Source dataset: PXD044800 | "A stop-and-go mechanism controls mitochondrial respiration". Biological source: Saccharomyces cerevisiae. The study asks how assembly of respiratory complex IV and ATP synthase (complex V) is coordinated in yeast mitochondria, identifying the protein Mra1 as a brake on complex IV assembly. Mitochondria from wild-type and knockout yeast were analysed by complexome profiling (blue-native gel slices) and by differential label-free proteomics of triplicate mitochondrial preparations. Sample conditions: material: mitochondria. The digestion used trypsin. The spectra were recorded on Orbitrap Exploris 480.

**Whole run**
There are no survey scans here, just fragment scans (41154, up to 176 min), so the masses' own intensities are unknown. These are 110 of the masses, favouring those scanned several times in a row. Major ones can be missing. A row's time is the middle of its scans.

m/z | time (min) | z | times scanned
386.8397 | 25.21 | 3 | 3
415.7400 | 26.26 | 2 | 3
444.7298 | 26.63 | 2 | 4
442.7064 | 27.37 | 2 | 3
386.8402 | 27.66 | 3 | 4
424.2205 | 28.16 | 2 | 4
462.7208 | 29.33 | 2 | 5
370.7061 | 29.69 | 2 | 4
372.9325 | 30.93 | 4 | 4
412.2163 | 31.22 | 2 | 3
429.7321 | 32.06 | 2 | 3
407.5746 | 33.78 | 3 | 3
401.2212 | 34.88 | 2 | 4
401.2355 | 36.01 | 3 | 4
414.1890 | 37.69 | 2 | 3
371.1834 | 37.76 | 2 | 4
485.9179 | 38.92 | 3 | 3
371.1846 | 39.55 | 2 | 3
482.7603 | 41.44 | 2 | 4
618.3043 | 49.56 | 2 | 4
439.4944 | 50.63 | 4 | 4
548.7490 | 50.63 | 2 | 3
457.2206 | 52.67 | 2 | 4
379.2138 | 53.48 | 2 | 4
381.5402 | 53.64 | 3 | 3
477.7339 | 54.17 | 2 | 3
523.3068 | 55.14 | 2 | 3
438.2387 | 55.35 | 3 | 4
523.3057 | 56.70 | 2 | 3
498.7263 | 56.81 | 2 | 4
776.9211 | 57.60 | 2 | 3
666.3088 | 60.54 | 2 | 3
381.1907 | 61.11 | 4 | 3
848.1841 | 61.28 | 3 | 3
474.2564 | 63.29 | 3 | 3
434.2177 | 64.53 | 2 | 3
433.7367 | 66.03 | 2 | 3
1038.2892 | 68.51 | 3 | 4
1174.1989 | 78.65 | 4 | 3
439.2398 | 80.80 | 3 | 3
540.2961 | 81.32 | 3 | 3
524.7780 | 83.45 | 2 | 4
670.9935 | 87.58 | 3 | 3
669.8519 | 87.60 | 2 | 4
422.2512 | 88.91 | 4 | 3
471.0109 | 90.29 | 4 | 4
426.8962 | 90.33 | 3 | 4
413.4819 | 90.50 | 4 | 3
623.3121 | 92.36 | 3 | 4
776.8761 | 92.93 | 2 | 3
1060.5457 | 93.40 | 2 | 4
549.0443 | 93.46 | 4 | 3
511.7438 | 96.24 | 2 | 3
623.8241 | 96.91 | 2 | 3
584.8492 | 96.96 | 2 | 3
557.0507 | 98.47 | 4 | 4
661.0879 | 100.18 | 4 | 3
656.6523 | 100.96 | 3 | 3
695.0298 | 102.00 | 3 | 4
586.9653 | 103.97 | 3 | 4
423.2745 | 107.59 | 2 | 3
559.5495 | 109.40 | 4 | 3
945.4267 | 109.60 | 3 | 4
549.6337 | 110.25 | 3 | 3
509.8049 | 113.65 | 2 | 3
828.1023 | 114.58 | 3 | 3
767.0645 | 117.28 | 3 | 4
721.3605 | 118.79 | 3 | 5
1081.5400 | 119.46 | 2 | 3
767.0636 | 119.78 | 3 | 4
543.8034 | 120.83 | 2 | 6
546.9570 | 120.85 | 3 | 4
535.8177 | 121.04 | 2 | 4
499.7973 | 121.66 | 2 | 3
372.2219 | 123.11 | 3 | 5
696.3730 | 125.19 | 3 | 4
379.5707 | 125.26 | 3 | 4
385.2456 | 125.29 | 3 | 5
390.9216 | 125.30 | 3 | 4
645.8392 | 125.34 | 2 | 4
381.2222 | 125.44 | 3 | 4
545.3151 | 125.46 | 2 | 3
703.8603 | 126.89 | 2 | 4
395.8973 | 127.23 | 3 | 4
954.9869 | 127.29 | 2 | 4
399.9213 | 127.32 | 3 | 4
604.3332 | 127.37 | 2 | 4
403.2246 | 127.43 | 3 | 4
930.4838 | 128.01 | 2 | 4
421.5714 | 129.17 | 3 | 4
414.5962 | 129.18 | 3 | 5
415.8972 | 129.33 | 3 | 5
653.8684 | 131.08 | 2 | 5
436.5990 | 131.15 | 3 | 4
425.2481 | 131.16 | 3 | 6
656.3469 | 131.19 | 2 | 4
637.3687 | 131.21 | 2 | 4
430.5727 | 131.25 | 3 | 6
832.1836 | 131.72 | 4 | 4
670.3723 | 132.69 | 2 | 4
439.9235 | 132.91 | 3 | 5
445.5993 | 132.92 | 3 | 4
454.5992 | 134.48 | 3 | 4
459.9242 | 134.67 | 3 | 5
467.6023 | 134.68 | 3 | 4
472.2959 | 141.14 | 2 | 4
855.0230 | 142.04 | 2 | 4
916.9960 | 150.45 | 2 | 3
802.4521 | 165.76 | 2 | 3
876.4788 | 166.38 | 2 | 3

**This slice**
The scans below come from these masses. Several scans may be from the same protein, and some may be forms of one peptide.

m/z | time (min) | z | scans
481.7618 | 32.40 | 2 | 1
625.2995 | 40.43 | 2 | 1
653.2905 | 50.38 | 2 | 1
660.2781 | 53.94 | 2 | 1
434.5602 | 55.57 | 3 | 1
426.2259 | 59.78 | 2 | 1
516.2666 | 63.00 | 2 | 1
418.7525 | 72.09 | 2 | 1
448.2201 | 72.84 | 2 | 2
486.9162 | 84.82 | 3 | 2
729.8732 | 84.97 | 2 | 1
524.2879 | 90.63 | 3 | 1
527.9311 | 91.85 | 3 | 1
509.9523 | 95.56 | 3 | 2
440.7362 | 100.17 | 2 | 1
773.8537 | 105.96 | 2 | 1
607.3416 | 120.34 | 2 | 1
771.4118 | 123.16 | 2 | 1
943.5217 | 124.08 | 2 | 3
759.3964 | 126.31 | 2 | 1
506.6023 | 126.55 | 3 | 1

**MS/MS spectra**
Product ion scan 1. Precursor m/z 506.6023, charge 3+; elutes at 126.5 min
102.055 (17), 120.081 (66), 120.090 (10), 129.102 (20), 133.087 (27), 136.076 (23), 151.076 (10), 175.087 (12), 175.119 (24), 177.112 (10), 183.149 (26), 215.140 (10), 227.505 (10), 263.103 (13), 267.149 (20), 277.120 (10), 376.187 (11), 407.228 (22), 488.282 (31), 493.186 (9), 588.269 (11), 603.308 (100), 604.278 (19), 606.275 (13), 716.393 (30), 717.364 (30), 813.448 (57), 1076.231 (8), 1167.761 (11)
Fragment assignments:
ion	m/z
y1	175.119
y4	488.282
y5	603.308
y6	716.393
y7	813.448
y7(2+)	407.228
b2	215.140
b5	606.275
b5-18	588.269
int DF	263.103
int FE	277.120
int FEV	376.187
immonium E	102.055
immonium F	120.081
Sequence: LTDFEVPIDALER
Conf.: 90%

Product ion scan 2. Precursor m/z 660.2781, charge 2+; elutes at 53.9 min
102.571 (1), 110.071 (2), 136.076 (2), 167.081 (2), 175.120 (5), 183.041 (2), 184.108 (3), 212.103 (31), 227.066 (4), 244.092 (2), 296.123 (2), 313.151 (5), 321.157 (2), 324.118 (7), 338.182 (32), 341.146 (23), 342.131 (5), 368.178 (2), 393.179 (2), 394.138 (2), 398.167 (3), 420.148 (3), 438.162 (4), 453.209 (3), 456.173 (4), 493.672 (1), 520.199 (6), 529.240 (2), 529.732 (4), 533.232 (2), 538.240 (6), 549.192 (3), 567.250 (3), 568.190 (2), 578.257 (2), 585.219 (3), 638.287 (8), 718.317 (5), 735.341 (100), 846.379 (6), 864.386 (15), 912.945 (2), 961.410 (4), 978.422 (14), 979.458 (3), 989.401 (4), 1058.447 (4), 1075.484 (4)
Fragment assignments:
ion	m/z
y1	175.120
y2	338.182
y3	453.209
y4	567.250
y5	638.287
y6	735.341
y6(2+)	368.178
y7	864.386
y8	978.422
y9	1075.484
y9(2+)	538.240
b3	342.131
b4	456.173
b5	585.219
y2-17	321.157
y6-17	718.317
y7-18	846.379
y8-17	961.410
y9-17	1058.447
y9-18(2+)	529.240
y9-17(2+)	529.732
b2-18	227.066
b3-18	324.118
b4-18	438.162
b5-17	568.190
int PN-28	184.108
int PN	212.103
int NE	244.092
int PNE	341.146
int PAND	398.167
immonium Y	136.076
Sequence: [+27.9949]-TDPNEPANDYR
Conf.: 80%
Close rivals: T[+27.9949]DPNEPANDYR (prob. 5%)

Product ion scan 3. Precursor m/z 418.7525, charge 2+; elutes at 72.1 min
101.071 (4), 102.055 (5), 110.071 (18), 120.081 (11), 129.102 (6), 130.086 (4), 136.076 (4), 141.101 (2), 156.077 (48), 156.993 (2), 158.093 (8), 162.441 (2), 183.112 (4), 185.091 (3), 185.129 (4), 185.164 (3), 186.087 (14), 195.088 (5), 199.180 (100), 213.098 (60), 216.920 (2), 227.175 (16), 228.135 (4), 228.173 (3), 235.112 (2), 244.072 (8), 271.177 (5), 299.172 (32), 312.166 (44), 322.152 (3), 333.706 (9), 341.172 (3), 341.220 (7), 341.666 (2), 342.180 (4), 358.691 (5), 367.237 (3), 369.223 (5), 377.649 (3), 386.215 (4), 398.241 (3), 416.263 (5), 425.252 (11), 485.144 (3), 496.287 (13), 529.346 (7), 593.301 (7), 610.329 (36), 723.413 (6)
Fragment assignments:
ion	m/z
y1	156.077
y2	213.098
y3	312.166
y4	425.252
y5	496.287
y6	610.329
y7	723.413
b2	227.175
b3	341.220
y2-18	195.088
y6-17	593.301
a2	199.180
int NA-28	158.093
int AI	185.129
int NA	186.087
int IN	228.135
int INA	299.172
int NAIV	398.241
immonium H	110.071
Sequence: LINAIVGH
Conf.: 99%

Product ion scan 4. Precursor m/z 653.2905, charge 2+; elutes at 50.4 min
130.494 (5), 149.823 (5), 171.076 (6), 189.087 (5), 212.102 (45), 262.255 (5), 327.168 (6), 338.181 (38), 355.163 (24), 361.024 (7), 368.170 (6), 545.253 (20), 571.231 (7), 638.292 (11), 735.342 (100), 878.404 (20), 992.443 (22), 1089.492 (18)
Fragment assignments:
ion	m/z
y2	338.181
y5	638.292
y6	735.342
y6(2+)	368.170
y7	878.404
y8	992.443
y9	1089.492
y9(2+)	545.253
b5	571.231
a2	189.087
int PN	212.102
int PNE[+14.0157]	355.163
Sequence: TDPNE[+14.0157]PANDYR
Conf.: 90%

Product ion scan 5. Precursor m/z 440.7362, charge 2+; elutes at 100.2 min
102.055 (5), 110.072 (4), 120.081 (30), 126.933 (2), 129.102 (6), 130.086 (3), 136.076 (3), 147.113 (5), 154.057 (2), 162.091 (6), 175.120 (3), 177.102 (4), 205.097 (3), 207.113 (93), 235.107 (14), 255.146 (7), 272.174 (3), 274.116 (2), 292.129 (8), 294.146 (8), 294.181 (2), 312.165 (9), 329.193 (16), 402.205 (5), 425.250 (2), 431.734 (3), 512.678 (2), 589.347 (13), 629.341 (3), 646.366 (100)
Fragment assignments:
ion	m/z
y1	175.120
y2	272.174
y3	329.193
y5	589.347
y6	646.366
b2	235.107
b3	292.129
y2-17	255.146
y3-17	312.165
y4-17	425.250
y6-17	629.341
b3-18	274.116
a2	207.113
prec-18(2+)	431.734
int FG-28	177.102
int FG	205.097
immonium F	120.081
Sequence: SFGFLGPR
Conf.: 99%

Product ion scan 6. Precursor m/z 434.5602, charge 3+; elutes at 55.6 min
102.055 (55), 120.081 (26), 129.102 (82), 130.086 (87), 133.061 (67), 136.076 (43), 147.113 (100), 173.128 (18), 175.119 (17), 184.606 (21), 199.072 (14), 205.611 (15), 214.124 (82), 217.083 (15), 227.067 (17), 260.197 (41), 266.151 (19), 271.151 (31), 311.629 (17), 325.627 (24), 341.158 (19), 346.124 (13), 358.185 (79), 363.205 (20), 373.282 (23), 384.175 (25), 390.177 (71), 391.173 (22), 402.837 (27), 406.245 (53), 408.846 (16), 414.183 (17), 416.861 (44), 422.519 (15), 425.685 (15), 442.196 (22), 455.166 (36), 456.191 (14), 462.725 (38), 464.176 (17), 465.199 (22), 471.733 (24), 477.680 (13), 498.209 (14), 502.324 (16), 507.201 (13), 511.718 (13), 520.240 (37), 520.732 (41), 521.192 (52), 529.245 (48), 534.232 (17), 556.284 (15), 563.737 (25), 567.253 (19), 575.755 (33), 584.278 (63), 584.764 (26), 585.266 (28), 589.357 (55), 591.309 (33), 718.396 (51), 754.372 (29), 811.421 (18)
Fragment assignments:
ion	m/z
y1	147.113
y2	260.197
y3	373.282
y4	502.324
y5	589.357
y6	718.396
b2	271.151
b3	358.185
b5	584.278
b8(2+)	465.199
y1-18	129.102
y1-17	130.086
b3-17	341.158
b5-17	567.253
a5	556.284
int EES	346.124
immonium E	102.055
Sequence: NRSPEESELLK
Conf.: 99%

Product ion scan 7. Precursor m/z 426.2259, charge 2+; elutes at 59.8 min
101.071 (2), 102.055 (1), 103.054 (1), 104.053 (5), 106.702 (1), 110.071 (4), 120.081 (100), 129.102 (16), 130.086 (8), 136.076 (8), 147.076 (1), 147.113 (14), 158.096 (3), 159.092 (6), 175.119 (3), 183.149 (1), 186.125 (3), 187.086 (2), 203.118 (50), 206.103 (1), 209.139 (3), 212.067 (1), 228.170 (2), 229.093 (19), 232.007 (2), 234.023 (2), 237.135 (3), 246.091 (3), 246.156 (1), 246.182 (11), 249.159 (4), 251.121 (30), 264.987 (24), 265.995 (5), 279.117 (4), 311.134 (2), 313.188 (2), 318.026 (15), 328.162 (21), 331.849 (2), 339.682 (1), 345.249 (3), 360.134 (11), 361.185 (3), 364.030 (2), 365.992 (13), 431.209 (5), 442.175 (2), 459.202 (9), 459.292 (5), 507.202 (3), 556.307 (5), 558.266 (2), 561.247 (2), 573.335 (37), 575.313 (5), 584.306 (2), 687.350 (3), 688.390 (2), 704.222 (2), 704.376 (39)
Fragment assignments:
ion	m/z
y1	147.113
y2	246.182
y3	345.249
y4	459.292
y5	573.335
y6	704.376
b2	279.117
b4	507.202
y1-18	129.102
y1-17	130.086
y2-18	228.170
y5-17	556.307
y6-17	687.350
a2	251.121
int NN	229.093
int MN	246.091
int NVV	313.188
int NNV	328.162
int MNN	360.134
int MNNV	459.202
immonium M	104.053
immonium F	120.081
Sequence: FMNNVVK
Conf.: 99%

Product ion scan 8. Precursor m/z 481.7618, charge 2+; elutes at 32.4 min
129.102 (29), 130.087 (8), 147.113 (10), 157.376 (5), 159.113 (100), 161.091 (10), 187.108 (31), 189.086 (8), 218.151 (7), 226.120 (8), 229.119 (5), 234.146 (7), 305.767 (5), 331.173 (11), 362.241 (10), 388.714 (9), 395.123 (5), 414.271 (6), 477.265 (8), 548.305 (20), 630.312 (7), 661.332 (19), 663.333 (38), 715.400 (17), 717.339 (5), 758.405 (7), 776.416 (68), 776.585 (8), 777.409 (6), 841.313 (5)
Fragment assignments:
ion	m/z
y1	147.113
y2	234.146
y3	362.241
y4	477.265
y5	548.305
y6	663.333
y7	776.416
y7(2+)	388.714
b2	187.108
y1-18	129.102
y1-17	130.087
y7-18	758.405
a2	159.113
int LD	229.119
Sequence: SVLDADKSK
Conf.: 99%

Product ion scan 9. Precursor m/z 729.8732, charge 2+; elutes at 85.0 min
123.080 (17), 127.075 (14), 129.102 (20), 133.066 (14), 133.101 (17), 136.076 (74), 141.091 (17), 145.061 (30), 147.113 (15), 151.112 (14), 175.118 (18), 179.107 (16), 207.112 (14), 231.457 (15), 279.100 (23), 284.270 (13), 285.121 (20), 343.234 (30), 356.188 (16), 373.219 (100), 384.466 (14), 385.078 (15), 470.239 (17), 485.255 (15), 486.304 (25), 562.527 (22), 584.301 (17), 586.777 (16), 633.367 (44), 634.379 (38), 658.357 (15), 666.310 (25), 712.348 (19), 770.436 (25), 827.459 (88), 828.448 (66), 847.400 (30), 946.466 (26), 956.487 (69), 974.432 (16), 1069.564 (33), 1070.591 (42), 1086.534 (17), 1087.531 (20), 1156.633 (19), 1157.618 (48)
Fragment assignments:
ion	m/z
y1	175.118
y3	373.219
y4	486.304
y5	633.367
y6	770.436
y7	827.459
y8	956.487
y9	1069.564
y10	1156.633
b2	145.061
b11	1086.534
y3-17	356.188
y8-17(2+)	470.239
b4-18	285.121
b11 iso1	1087.531
Sequence: SGGTSLEGHFLPTR
Conf.: 99%

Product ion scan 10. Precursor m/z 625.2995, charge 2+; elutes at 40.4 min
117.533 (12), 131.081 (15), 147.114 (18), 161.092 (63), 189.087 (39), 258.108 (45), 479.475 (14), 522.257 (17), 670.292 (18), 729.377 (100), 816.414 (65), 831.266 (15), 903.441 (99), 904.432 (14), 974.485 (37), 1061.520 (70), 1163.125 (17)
Fragment assignments:
ion	m/z
y1	147.114
y6	729.377
y7	816.414
y8	903.441
y9	974.485
y10	1061.520
b2	189.087
y10-18(2+)	522.257
b3-18	258.108
a2	161.092
Sequence: TSSASSPQDLEK
Conf.: 99%

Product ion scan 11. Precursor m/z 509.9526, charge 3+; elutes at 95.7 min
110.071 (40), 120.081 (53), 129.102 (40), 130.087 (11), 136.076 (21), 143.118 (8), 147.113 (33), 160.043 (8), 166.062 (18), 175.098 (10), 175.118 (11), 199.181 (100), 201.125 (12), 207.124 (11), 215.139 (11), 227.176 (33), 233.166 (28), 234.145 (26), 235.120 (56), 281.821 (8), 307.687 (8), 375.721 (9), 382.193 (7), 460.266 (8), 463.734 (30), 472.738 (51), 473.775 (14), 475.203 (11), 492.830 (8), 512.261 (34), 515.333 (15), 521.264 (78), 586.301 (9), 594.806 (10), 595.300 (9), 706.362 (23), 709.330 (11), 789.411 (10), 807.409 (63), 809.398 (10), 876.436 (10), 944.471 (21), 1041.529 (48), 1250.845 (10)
Fragment assignments:
ion	m/z
y1	147.113
y2	234.145
y6	706.362
y7	807.409
y8	944.471
y8(2+)	472.738
y9	1041.529
y9(2+)	521.264
y10(2+)	594.806
b2	227.176
y1-18	129.102
y1-17	130.087
y7-18	789.411
y8-18(2+)	463.734
y9-18(2+)	512.261
a2	199.181
int PH-28	207.124
int PH	235.120
int TTEE[+14.0157]	475.203
immonium H	110.071
immonium F	120.081
Sequence: IILFPHTTEE[+14.0157]VSK
Conf.: 45%
Close rivals: IILFPHTTE[+14.0157]EVSK (prob. 45%)

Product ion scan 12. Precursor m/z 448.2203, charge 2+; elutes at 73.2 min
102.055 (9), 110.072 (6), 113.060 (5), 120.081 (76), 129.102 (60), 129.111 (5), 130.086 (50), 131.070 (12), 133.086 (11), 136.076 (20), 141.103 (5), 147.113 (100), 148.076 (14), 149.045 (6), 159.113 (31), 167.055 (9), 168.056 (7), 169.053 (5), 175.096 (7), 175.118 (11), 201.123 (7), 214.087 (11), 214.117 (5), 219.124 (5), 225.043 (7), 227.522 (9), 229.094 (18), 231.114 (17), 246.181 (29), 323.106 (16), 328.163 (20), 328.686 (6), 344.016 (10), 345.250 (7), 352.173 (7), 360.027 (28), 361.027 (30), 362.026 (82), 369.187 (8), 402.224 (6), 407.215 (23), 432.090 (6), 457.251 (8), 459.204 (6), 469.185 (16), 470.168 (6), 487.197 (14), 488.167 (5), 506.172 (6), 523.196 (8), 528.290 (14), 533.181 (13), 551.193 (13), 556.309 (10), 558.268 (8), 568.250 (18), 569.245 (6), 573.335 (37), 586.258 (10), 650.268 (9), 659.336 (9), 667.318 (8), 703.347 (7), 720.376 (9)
Compared with scan 7, this peptide measures about 43.99 Da heavier. The peaks in common include that scan's y1, y2, y3 and y5. Shifted by that mass: scan 7's b2 to 323.106, b4 to 551.193.
Fragment assignments:
ion	m/z
y1	147.113
y2	246.181
y3	345.250
y5	573.335
y6	720.376
b2	323.106
b4	551.193
b5	650.268
y1-18	129.102
y1-17	130.086
y5-17	556.309
y6-17	703.347
y6-17(2+)	352.173
b4-64	487.197
b4-18	533.181
a1	148.076
a4	523.196
int NNV	328.163
immonium F	120.081
Sequence: [+27.9949]-FM[+15.9949]NNVVK
Conf.: 90%

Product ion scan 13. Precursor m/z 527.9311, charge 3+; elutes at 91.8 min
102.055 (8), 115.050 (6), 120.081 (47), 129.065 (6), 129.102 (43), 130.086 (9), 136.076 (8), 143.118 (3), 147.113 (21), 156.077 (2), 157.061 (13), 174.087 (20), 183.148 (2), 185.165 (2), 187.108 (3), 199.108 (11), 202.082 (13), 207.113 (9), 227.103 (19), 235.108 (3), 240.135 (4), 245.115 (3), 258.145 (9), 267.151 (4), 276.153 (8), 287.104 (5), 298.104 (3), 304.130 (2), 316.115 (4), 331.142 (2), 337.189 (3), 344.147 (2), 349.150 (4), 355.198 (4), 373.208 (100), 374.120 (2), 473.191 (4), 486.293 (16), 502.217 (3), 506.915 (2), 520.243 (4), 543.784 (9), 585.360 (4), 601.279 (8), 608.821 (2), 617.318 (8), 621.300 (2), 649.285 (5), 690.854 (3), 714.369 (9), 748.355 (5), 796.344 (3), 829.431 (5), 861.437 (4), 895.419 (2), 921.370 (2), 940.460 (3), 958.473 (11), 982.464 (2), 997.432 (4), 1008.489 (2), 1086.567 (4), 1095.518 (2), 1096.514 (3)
Fragment assignments:
ion	m/z
y1	147.113
y2	276.153
y3	373.208
y3(2+)	187.108
y4	486.293
y5	585.360
y7	829.431
y8	958.473
y9	1086.567
y9(2+)	543.784
y10(2+)	617.318
y11(2+)	690.854
b2	202.082
b3	349.150
b8	997.432
y1-18	129.102
y1-17	130.086
y2-18	258.145
y3-18	355.198
y8-18	940.460
b3-18	331.142
a2	174.087
int PE-28	199.108
int SF-28	207.113
int PE	227.103
int SF	235.108
int DEV	344.147
int EDE	374.120
int EDEV	473.191
int KEDE	502.217
int FKED	520.243
immonium E	102.055
immonium F	120.081
Sequence: NSFFKEDEVIPEK
Conf.: 99%

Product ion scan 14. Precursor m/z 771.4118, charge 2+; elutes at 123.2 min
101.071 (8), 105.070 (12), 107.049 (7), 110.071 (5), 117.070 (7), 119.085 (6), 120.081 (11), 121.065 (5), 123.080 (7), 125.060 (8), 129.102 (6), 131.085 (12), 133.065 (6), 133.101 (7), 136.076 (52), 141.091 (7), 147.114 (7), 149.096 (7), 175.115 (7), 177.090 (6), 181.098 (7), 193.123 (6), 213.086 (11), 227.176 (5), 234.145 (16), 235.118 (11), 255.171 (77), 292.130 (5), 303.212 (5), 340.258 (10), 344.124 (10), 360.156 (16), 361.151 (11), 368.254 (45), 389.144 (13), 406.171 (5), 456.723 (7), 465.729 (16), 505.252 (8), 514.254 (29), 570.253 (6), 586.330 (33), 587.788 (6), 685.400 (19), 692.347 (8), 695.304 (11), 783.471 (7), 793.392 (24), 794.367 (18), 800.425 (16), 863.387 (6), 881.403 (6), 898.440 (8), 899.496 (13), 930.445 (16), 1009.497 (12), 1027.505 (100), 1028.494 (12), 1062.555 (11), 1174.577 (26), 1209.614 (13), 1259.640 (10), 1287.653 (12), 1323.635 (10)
Fragment assignments:
ion	m/z
y1	147.114
y2	234.145
y6	692.347
y7	793.392
y8	930.445
y8(2+)	465.729
y9	1027.505
y9(2+)	514.254
y10	1174.577
y10(2+)	587.788
y11	1287.653
b2	255.171
b3	368.254
b10	1209.614
y1-18	129.102
y8-18(2+)	456.723
y9-18	1009.497
y9-18(2+)	505.252
b9-18	1062.555
a2	227.176
a3	340.258
int PH	235.118
immonium H	110.071
immonium F	120.081
Sequence: [+27.9949]-IILFPHTTEEVSK
Conf.: 85%

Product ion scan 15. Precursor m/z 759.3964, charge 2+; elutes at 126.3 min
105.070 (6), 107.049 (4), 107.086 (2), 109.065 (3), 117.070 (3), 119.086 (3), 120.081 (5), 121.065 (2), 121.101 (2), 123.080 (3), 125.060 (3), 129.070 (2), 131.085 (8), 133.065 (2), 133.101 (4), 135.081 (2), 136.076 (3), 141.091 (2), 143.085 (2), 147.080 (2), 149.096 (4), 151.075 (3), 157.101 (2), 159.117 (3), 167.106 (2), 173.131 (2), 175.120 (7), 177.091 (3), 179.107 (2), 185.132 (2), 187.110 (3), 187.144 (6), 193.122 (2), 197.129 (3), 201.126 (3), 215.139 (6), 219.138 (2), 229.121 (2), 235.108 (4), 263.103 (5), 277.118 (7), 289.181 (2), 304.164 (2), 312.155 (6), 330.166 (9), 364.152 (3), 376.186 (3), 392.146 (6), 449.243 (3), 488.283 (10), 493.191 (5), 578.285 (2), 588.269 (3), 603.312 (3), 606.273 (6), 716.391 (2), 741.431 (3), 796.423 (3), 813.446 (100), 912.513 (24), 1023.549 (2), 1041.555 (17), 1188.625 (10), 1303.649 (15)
The same neutral mass as scan 1, in a different charge state and at about the same time. Recurring here: that scan's b2, b5, y1, y4, y5, y6 and y7.
Fragment assignments:
ion	m/z
y1	175.120
y2	304.164
y4	488.283
y5	603.312
y6	716.391
y7	813.446
y8	912.513
y9	1041.555
y10	1188.625
y11	1303.649
b2	215.139
b3	330.166
b5	606.273
y7-17	796.423
y9-18	1023.549
b2-18	197.129
b3-18	312.155
b5-18	588.269
a2	187.144
a5	578.285
int DF-28	235.108
int DF	263.103
int FE	277.118
int TDF	364.152
int FEV	376.186
int DFE	392.146
int TDFE	493.191
immonium F	120.081
Sequence: LTDFEVPIDALER
Conf.: 99%

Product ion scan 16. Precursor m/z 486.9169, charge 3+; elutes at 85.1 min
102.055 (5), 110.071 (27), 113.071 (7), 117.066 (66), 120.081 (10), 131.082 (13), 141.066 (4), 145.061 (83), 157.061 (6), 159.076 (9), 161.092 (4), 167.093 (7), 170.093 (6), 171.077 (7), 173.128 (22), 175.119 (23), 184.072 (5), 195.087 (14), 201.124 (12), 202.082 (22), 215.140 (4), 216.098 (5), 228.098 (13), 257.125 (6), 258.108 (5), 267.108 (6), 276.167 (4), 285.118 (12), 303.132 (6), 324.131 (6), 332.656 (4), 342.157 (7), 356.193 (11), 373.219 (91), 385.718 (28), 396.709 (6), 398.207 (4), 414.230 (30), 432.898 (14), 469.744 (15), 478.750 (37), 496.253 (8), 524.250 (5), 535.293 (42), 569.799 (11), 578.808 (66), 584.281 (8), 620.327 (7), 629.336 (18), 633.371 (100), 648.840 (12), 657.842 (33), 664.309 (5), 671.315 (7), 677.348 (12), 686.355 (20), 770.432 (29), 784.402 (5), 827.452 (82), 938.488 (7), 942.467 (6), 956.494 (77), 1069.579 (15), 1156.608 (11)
The same neutral mass as scan 9, at another charge and at about the same time. The peaks in common include scan 9's y1, y3, y5, y6, y7, y8, y9 and y10.
Fragment assignments:
ion	m/z
y1	175.119
y2	276.167
y3	373.219
y5	633.371
y6	770.432
y6(2+)	385.718
y7	827.452
y7(2+)	414.230
y8	956.494
y8(2+)	478.750
y9	1069.579
y9(2+)	535.293
y10	1156.608
y10(2+)	578.808
y11(2+)	629.336
y12(2+)	657.842
y13(2+)	686.355
b2	145.061
b3	202.082
b4	303.132
y3-17	356.193
y8-18	938.488
y8-18(2+)	469.744
y10-18(2+)	569.799
y11-18(2+)	620.327
y12-18(2+)	648.840
y13-18(2+)	677.348
b3-18	184.072
b4-18	285.118
a2	117.066
int GT-28	131.082
int GT-18	141.066
int GT	159.076
int GH-28	167.093
int SL-28	173.128
int GH	195.087
int SL	201.124
int GGT	216.098
int EGH	324.131
int GHF	342.157
immonium E	102.055
immonium H	110.071
immonium F	120.081
Sequence: SGGTSLEGHFLPTR
Conf.: 99%

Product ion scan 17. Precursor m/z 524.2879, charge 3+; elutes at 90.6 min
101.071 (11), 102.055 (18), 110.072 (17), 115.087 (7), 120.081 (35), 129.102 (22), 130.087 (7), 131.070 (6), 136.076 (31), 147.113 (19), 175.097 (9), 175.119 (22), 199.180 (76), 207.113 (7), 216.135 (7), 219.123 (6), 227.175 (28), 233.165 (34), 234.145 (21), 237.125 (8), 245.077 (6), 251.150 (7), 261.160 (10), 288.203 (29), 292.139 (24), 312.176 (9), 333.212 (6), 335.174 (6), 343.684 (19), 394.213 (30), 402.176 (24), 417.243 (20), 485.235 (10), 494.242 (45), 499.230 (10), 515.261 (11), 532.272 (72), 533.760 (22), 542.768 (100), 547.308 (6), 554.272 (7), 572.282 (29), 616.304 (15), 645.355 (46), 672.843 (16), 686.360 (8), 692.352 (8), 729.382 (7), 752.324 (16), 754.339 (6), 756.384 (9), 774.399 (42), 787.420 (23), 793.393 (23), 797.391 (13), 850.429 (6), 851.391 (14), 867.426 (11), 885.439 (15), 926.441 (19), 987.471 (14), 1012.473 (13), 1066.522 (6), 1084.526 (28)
Relative to scan 14, this peptide measures about 29.03 Da heavier. The peaks in common include that scan's y1, y2, y6 and y7.
Fragment assignments:
ion	m/z
y1	147.113
y2	234.145
y3	333.212
y6	692.352
y7	793.393
y8	987.471
y8(2+)	494.242
y9	1084.526
y9(2+)	542.768
y10(2+)	616.304
y11(2+)	672.843
y12(2+)	729.382
b2	227.175
y1-18	129.102
y1-17	130.087
y2-18	216.135
y8-18(2+)	485.235
y9-18	1066.522
y9-18(2+)	533.760
a2	199.180
int LF-28	233.165
int LF	261.160
int PH[+57.0215]	292.139
int PH[+57.0215]TTEE	752.324
immonium E	102.055
immonium H	110.072
immonium F	120.081
Sequence: IILFPH[+57.0215]TTEEVSK
Conf.: 75%

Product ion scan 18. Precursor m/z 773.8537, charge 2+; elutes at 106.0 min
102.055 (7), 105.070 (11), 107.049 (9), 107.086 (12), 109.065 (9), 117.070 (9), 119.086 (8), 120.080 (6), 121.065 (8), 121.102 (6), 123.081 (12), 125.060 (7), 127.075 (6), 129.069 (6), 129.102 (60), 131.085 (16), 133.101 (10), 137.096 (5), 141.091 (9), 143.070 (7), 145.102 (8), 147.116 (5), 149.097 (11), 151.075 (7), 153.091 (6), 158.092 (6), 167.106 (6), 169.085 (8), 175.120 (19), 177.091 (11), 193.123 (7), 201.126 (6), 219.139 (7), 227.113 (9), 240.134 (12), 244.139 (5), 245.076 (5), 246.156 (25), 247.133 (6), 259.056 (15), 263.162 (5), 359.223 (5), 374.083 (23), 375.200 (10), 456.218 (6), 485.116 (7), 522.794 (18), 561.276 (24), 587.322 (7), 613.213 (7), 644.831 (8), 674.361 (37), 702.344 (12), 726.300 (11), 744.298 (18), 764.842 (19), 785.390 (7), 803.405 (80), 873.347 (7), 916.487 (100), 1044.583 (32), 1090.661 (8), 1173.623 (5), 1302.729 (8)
Fragment assignments:
ion	m/z
y1	175.120
y2	246.156
y3	375.200
y4	561.276
y5	674.361
y6	803.405
y7	916.487
y8	1044.583
y8(2+)	522.794
y9	1173.623
y9(2+)	587.322
y10(2+)	644.831
y11(2+)	702.344
b2	259.056
b3	374.083
b6	744.298
b7	873.347
y1-17	158.092
y6-18	785.390
b4-18	485.116
b5-18	613.213
b6-18	726.300
prec-18(2+)	764.842
int DE	245.076
immonium E	102.055
Sequence: [+27.9949]-DDDEKLELWEAR
Conf.: 90%

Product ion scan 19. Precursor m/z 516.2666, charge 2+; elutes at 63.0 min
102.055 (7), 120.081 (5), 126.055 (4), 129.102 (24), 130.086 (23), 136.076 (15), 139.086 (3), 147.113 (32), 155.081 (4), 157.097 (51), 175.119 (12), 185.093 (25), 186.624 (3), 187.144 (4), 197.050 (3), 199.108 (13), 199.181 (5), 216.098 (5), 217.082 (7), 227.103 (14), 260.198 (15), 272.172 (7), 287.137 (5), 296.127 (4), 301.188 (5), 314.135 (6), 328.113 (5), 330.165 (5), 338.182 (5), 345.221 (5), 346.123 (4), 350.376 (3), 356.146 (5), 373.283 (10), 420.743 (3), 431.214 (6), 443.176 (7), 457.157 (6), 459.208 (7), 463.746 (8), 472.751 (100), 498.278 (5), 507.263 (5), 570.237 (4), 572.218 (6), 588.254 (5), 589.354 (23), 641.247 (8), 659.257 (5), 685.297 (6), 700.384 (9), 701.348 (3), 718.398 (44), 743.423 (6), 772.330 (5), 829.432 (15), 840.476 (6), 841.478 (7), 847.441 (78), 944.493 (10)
Compared with scan 6, the neutral mass is about 270.14 Da lighter. The peaks in common include that scan's y1, y2, y3, y5 and y6. Moved by the same mass: scan 6's b5 to 314.135 (b3 here).
Fragment assignments:
ion	m/z
y1	147.113
y2	260.198
y3	373.283
y5	589.354
y6	718.398
y7	847.441
y8	944.493
y8(2+)	472.751
b2	185.093
b3	314.135
b4	443.176
b6	659.257
b7	772.330
y1-18	129.102
y1-17	130.086
y6-18	700.384
y7-18	829.432
y8-18(2+)	463.746
b3-18	296.127
b6-18	641.247
a2	157.097
prec-18(2+)	507.263
int PE-28	199.108
int ES	217.082
int PE	227.103
int EES-18	328.113
int SEL	330.165
int EES	346.123
int PEE	356.146
int ESEL	459.208
int PEESE	572.218
immonium E	102.055
Sequence: SPEESELLK
Conf.: 99%

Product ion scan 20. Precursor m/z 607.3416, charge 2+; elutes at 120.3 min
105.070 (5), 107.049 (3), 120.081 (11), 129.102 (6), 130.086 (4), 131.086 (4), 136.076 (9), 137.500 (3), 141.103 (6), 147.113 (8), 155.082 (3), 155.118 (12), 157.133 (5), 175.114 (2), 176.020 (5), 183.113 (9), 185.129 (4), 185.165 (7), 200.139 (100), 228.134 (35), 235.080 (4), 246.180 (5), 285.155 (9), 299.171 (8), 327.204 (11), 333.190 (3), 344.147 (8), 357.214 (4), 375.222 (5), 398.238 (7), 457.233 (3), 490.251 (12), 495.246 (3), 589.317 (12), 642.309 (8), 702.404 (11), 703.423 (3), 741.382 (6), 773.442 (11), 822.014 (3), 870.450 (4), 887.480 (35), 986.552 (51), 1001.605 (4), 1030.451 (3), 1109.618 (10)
Fragment assignments:
ion	m/z
y1	147.113
y2	246.180
y3	375.222
y4	490.251
y5	589.317
y6	702.404
y7	773.442
y8	887.480
y9	986.552
b2	228.134
b3	327.204
y1-18	129.102
y1-17	130.086
y3-18	357.214
y8-17	870.450
a2	200.139
int AL-28	157.133
int AL	185.129
int VNA	285.155
int NAL	299.171
int VDE	344.147
int IVNA	398.238
Sequence: NIVNALVDEVK
Conf.: 99%

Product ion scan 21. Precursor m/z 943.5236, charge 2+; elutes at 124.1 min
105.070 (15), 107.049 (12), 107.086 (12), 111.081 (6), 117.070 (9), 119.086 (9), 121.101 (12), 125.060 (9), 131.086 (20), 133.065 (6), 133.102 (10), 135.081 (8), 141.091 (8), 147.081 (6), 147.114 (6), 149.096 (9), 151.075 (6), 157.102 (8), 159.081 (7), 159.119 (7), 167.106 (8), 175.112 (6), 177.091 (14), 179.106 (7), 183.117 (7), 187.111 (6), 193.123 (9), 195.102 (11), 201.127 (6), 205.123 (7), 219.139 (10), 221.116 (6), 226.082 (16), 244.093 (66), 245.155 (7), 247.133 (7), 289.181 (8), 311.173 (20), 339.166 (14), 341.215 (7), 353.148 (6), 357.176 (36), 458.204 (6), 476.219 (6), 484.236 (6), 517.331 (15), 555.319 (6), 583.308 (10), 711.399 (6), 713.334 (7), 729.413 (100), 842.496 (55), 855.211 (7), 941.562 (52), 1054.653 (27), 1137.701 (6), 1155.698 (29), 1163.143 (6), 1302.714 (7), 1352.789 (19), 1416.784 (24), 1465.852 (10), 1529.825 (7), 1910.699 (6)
Fragment assignments:
ion	m/z
y1	147.114
y5	517.331
y7	729.413
y8	842.496
y9	941.562
y10	1054.653
y11	1155.698
y12	1302.714
y13	1416.784
b2	244.093
b3	357.176
y7-18	711.399
y11-18	1137.701
y14-64	1465.852
b2-18	226.082
b3-18	339.166
b6-18	713.334
int NII	341.215
int INM[+15.9949]T	476.219
int PDGTI	484.236
int PDGTIV	583.308
Sequence: ENIINM[+15.9949]TIVLPDGTIVK
Conf.: 90%

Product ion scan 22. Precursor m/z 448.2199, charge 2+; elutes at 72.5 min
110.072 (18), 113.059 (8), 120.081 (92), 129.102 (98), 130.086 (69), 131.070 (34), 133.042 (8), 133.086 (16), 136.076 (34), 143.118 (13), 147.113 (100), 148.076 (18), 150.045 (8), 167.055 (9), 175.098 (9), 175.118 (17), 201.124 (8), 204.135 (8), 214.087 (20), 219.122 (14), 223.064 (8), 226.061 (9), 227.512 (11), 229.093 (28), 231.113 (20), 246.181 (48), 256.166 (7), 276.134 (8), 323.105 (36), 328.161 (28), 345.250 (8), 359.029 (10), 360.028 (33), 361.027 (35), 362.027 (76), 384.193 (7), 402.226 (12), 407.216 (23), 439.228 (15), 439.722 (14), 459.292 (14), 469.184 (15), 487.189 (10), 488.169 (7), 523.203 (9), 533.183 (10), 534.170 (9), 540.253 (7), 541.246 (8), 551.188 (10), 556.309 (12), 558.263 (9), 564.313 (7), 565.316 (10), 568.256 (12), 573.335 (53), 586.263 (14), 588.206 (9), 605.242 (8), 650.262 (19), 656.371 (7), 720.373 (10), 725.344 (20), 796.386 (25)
Same precursor as scan 12. The peaks in common include that scan's b2, b4, b5, y1, y2, y3, y5 and y6.
Fragment assignments:
ion	m/z
y1	147.113
y2	246.181
y3	345.250
y4	459.292
y5	573.335
y6	720.373
b2	323.105
b4	551.188
b5	650.262
y1-18	129.102
y1-17	130.086
y5-17	556.309
y6-64	656.371
b4-18	533.183
b4-17	534.170
b5-64	586.263
a1	148.076
int NNV	328.161
immonium F	120.081
Sequence: [+27.9949]-FM[+15.9949]NNVVK
Conf.: 85%

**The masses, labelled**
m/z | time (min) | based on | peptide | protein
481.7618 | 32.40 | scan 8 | SVLDADKSK | DLD1
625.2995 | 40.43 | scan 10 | TSSASSPQDLEK | ATO3
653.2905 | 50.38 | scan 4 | TDPNE[+14.0157]PANDYR | DLD1
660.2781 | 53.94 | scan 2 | [+27.9949]-TDPNEPANDYR (site uncertain) | DLD1
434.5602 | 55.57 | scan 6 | NRSPEESELLK | PET123
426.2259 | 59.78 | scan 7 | FMNNVVK | DLD1
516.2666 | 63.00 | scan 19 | SPEESELLK | PET123
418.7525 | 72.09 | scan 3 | LINAIVGH | DLD1
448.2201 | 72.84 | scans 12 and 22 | [+27.9949]-FM[+15.9949]NNVVK | DLD1
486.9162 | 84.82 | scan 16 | SGGTSLEGHFLPTR | DLD1
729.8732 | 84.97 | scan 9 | SGGTSLEGHFLPTR | DLD1
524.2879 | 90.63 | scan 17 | IILFPH[+57.0215]TTEEVSK (uncertain) | DLD1, if the peptide is right
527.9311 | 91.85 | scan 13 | NSFFKEDEVIPEK | NUC1
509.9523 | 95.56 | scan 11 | IILFPHTTEE[+14.0157]VSK (site uncertain) | DLD1
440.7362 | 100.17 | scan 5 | SFGFLGPR | GEP7
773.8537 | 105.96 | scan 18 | [+27.9949]-DDDEKLELWEAR | DLD1
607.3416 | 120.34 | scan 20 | NIVNALVDEVK | DLD1
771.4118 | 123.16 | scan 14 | [+27.9949]-IILFPHTTEEVSK | DLD1
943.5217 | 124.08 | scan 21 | ENIINM[+15.9949]TIVLPDGTIVK | DLD1
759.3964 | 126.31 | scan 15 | LTDFEVPIDALER | NUC1
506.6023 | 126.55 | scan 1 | LTDFEVPIDALER | NUC1

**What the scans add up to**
- Scans 1, 13 and 15: 2 peptides of Mitochondrial nuclease (NUC1, P08466). These scans cover residues 109-121 and 265-277 of its 329 residues.
- Scans 2, 3, 4, 7, 8, 9, 11, 12, 14, 16, 18, 20, 21 and 22: 9 peptides of D-lactate dehydrogenase [cytochrome] 1, mitochondrial (DLD1, P32891). These scans cover residues 153-165, 181-194, 206-212, 273-289, 399-409, 425-436, 442-450, 484-491 and 577-587 of its 587 residues. Scan 17 may belong here too.
- Scans 6 and 19: 2 peptides of Small ribosomal subunit protein mS26 (PET123, P17558). These scans cover residues 167-177 of its 318 residues.